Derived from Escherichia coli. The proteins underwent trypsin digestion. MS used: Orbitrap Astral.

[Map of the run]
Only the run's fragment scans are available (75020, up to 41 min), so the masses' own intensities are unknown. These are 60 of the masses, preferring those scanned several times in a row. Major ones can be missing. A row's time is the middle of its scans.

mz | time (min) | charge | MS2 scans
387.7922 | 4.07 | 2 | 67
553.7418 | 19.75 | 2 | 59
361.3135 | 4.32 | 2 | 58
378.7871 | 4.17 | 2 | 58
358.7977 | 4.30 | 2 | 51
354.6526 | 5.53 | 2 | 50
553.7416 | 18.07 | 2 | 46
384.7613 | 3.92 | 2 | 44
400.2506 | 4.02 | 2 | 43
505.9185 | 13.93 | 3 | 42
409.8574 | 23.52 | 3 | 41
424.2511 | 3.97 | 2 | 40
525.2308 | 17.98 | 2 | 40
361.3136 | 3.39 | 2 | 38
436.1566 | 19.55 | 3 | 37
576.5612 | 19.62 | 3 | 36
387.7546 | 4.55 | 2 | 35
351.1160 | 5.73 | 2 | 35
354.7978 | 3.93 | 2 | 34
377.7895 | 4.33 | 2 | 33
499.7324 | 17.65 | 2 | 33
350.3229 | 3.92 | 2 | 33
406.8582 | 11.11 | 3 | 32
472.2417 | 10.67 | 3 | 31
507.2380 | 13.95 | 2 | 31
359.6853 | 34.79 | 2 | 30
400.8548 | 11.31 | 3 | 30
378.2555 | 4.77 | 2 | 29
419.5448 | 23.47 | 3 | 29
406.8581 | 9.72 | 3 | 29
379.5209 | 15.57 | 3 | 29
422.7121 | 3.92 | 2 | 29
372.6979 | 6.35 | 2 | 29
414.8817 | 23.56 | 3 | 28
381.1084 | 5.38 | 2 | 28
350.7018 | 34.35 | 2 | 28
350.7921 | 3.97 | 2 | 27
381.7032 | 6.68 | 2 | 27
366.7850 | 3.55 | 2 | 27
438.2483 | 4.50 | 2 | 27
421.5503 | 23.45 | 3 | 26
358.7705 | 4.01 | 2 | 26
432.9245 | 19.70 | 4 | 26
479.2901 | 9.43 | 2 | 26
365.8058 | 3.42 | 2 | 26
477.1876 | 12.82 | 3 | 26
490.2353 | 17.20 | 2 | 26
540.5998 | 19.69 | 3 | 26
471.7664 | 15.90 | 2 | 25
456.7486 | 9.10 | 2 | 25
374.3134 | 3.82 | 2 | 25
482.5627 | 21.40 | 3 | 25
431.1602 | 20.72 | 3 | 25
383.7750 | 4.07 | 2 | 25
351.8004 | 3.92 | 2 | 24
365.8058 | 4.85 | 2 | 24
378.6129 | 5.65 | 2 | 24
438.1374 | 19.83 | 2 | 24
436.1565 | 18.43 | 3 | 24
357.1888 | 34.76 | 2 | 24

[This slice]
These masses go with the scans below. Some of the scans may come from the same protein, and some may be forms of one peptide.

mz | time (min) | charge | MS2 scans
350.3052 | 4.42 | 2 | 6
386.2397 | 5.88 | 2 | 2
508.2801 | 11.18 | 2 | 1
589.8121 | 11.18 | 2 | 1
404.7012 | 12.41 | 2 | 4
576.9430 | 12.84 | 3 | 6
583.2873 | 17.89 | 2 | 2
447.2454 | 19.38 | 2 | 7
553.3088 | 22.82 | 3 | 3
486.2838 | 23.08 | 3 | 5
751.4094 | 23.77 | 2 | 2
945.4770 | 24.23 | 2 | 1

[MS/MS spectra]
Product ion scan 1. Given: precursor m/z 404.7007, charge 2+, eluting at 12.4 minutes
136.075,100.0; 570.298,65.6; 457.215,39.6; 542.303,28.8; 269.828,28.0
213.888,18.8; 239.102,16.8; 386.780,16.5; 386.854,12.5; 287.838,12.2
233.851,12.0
Fragment assignments: y2 239.102, b4 457.215, b5 570.298, a5 542.303, imm. Y 136.075
Leading candidate: DRANIYG (0.90)
Protein: Integration host factor subunit beta (ihfB, P0A6Y3)

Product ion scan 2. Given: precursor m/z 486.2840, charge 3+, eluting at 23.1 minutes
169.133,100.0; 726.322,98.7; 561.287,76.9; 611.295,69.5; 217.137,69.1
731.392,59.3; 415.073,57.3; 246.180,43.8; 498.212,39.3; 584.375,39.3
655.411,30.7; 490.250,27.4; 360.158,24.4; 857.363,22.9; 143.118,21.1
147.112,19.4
Fragment assignments: y1 147.112, y2 246.180, y4 490.250, y5 561.287, y7 731.392, b6 584.375, b7 655.411
Leading candidate: SKAILAAAGIAEDVK (0.99)
Protein: Small ribosomal subunit protein uS13 (rpsM, P0A7T1)

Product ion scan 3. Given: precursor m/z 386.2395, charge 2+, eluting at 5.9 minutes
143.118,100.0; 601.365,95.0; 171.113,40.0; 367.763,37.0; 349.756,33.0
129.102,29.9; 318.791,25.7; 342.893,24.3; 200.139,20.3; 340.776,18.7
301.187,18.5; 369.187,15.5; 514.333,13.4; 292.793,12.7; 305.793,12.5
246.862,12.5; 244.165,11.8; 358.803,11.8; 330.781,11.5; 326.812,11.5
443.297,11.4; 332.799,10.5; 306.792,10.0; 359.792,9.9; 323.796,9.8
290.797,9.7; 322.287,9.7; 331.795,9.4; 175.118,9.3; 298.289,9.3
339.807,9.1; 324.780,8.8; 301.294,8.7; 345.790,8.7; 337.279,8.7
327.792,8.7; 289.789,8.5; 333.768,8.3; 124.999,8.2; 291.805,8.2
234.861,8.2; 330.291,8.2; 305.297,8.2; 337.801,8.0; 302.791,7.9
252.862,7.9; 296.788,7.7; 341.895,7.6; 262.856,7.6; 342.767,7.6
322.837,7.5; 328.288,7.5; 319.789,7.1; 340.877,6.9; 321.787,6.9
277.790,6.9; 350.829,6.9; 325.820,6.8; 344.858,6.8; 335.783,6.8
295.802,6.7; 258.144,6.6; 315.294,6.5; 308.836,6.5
Fragment assignments: y2 244.165, y4 443.297, y5 514.333, y6 601.365, y6++ 301.187, b2 171.113, b3 258.144, y1-H2O 129.102, a2 143.118
Leading candidate: AVSAAKPK (0.95)
Protein: GTPase ObgE/CgtA (obgE, P42641) (or a close relative)

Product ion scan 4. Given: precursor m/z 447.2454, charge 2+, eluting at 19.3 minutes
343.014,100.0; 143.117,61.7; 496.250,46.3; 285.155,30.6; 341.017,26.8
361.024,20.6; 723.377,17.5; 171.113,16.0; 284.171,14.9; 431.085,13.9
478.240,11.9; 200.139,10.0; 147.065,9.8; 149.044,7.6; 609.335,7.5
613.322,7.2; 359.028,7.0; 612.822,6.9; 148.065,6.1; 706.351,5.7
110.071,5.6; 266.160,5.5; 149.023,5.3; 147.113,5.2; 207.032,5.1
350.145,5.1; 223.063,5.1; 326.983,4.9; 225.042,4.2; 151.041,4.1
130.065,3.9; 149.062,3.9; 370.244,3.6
Fragment assignments: y1 147.113, y2 284.171, y4 496.250, y5 609.335, y6 723.377, b2 171.113, b3 285.155, y2-H2O 266.160, y4-H2O 478.240, y6-NH3 706.351, a2 143.117, PDH internal 350.145, imm. H 110.071
Leading candidate: GINIPDHK (0.99)
Protein: Small ribosomal subunit protein uS13 (rpsM, P0A7T1)

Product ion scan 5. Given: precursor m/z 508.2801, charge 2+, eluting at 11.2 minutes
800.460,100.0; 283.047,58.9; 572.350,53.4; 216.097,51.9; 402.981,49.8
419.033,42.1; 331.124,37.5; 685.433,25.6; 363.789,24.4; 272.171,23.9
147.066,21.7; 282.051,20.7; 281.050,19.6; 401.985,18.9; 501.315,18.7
Fragment assignments: y2 272.171, y4 501.315, y5 572.350, y6 685.433, y7 800.460, b2 216.097, b3 331.124
Leading candidate: SQDLATKPR (0.99)
Protein: GTPase ObgE/CgtA (obgE, P42641)

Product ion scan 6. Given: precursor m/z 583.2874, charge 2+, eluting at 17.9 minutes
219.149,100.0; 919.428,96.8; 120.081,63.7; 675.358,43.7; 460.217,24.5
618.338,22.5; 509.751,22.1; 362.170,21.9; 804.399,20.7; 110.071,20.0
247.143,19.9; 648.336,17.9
Fragment assignments: y5 618.338, y6 675.358, y7 804.399, y8 919.428, y8++ 460.217, y9++ 509.751, b2 247.143, b3 362.170, a2 219.149, imm. F 120.081
Leading candidate: FVDEGPSMKR (0.99)
Protein: Large ribosomal subunit protein uL22 (rplV, P61177)

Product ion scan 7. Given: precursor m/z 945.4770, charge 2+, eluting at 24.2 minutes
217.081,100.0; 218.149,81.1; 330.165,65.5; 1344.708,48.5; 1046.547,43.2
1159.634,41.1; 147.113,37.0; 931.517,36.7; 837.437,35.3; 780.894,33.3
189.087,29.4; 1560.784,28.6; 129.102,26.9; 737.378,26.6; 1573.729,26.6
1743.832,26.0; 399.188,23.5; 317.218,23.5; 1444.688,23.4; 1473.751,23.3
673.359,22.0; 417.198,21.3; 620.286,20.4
Fragment assignments: y1 147.113, y2 218.149, y3 317.218, y8 931.517, y9 1046.547, y10 1159.634, y12 1344.708, y13 1473.751, y13++ 737.378, y14 1560.784, y14++ 780.894, y15++ 837.437, b2 217.081, b3 330.165, b4 417.198, b13 1444.688, b14 1573.729, b16 1743.832, y1-H2O 129.102, b4-H2O 399.188, a2 189.087
Leading candidate: SELSEGQIDTLRDEVAK (0.99)
Protein: Small ribosomal subunit protein uS13 (rpsM, P0A7T1)

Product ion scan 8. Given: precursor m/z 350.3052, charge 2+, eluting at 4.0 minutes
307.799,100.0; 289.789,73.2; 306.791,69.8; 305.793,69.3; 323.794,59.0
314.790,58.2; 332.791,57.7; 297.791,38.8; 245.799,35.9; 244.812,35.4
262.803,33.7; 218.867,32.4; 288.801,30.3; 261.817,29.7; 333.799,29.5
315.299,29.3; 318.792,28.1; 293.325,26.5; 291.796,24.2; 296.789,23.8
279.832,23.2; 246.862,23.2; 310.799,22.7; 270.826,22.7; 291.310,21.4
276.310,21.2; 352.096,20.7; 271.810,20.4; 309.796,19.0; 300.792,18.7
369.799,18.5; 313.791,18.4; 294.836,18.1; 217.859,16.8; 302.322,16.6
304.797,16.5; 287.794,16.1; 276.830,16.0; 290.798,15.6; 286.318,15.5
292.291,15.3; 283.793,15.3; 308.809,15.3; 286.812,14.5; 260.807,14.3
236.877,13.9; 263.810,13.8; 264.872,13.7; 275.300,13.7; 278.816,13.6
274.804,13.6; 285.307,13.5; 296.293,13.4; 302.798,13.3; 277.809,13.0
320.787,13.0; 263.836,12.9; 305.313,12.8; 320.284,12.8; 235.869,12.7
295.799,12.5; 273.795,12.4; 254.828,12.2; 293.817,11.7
Fragment assignments: none
Leading candidate: no reliable match

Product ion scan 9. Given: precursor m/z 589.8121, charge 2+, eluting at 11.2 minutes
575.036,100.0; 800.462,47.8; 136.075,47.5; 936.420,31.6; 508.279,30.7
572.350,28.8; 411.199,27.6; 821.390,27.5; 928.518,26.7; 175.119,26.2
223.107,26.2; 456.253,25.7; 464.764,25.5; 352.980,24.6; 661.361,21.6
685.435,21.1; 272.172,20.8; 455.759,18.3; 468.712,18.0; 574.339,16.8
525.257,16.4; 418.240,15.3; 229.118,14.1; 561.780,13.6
Against scan 5, this peptide measures about 163.06 Da heavier. Shared peaks include that scan's y2, y5, y6 and y7.
Fragment assignments: y1 175.119, y2 272.172, y5 572.350, y6 685.435, y7 800.462, y8 928.518, y8++ 464.764, y9++ 508.279, y8-H2O++ 455.759, y8-NH3++ 456.253, a2 223.107, DL internal 229.118, imm. Y 136.075
Leading candidate: YSQDLATKPR (0.99)
Protein: GTPase ObgE/CgtA (obgE, P42641)

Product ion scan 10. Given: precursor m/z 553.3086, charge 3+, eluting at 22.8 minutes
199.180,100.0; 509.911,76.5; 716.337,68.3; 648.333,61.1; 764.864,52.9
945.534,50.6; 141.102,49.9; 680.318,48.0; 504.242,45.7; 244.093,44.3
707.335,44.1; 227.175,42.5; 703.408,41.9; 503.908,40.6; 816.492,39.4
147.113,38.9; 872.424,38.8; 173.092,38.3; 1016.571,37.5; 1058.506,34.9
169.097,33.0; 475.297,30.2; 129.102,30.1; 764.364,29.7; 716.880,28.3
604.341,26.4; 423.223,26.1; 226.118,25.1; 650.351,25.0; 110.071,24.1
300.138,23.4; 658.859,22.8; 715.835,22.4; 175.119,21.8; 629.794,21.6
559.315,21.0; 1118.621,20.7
Fragment assignments: y1 175.119, y4 475.297, y5 604.341, y6 703.408, y7 816.492, y8 945.534, y9 1016.571, y10++ 559.315, y12++ 658.859, b2 227.175, y12-NH3++ 650.351, a2 199.180
Leading candidate: LIDQATAEIVETAKR (0.99)
Protein: Small ribosomal subunit protein uS10 (rpsJ, P0A7R7)

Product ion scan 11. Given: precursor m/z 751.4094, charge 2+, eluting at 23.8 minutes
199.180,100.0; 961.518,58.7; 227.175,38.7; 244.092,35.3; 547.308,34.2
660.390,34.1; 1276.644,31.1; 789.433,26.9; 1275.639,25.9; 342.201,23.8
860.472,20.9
Against scan 10, this peptide measures about 156.10 Da lighter. Recurring here: that scan's b2. Moved by the same mass: scan 10's y6 to 547.308 (y5 here), y7 to 660.390 (y6 here), y8 to 789.433 (y7 here), y9 to 860.472 (y8 here).
Fragment assignments: y5 547.308, y6 660.390, y7 789.433, y8 860.472, y9 961.518, y12 1275.639, b2 227.175, b3 342.201, a2 199.180, DQ internal 244.092, y12 iso1 1276.644
Leading candidate: LIDQATAEIVETAK (0.99)
Protein: Small ribosomal subunit protein uS10 (rpsJ, P0A7R7)

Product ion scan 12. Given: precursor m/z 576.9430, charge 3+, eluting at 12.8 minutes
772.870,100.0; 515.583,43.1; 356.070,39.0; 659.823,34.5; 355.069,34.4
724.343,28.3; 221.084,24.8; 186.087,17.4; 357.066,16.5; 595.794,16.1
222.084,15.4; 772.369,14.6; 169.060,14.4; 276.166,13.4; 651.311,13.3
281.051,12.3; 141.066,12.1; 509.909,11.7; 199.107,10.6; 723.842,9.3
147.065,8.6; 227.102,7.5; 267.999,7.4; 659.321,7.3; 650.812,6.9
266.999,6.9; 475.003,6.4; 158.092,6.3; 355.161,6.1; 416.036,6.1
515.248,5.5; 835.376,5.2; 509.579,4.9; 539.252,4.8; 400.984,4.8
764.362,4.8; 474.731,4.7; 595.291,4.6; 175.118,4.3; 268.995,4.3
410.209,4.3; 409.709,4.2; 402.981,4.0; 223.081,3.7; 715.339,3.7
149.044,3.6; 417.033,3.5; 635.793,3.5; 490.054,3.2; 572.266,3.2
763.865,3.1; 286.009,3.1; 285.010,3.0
Fragment assignments: y1 175.118, y2 276.166, y6++ 409.709, y9++ 595.291, y10++ 659.321, y11++ 723.842, y12++ 772.369, y12+++ 515.248, b2 186.087, y10-NH3++ 650.812, b2-NH3 169.060, b7-H2O 764.362, a2 158.092, y6++ iso1 410.209
Leading candidate: ANPEQLEEQREETR (0.99)
Protein: Regulator of ribonuclease activity B (rraB, P0AF91)

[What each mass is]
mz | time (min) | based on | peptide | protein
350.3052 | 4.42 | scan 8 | unknown | -
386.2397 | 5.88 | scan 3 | AVSAAKPK | obgE (or a close relative)
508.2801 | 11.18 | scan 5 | SQDLATKPR | obgE
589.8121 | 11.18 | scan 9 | YSQDLATKPR | obgE
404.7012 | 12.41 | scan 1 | DRANIYG | ihfB
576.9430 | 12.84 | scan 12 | ANPEQLEEQREETR | rraB
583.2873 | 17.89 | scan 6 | FVDEGPSMKR | rplV
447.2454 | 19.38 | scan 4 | GINIPDHK | rpsM
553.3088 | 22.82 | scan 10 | LIDQATAEIVETAKR | rpsJ
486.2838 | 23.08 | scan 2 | SKAILAAAGIAEDVK | rpsM
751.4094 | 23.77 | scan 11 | LIDQATAEIVETAK | rpsJ
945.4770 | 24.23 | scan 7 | SELSEGQIDTLRDEVAK | rpsM

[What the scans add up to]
- Scans 2, 4 and 7: 3 peptides of Small ribosomal subunit protein uS13 (rpsM, P0A7T1). These scans cover residues 6-13, 30-44 and 46-62 of its 118 residues.
- Scans 3, 5 and 9: 3 peptides of GTPase ObgE/CgtA (obgE, P42641). These scans cover residues 178-185 and 269-278 of its 390 residues. 1 of the peptides could also come from a close relative.
- Scans 10 and 11: 2 peptides of Small ribosomal subunit protein uS10 (rpsJ, P0A7R7). These scans cover residues 17-31 of its 103 residues.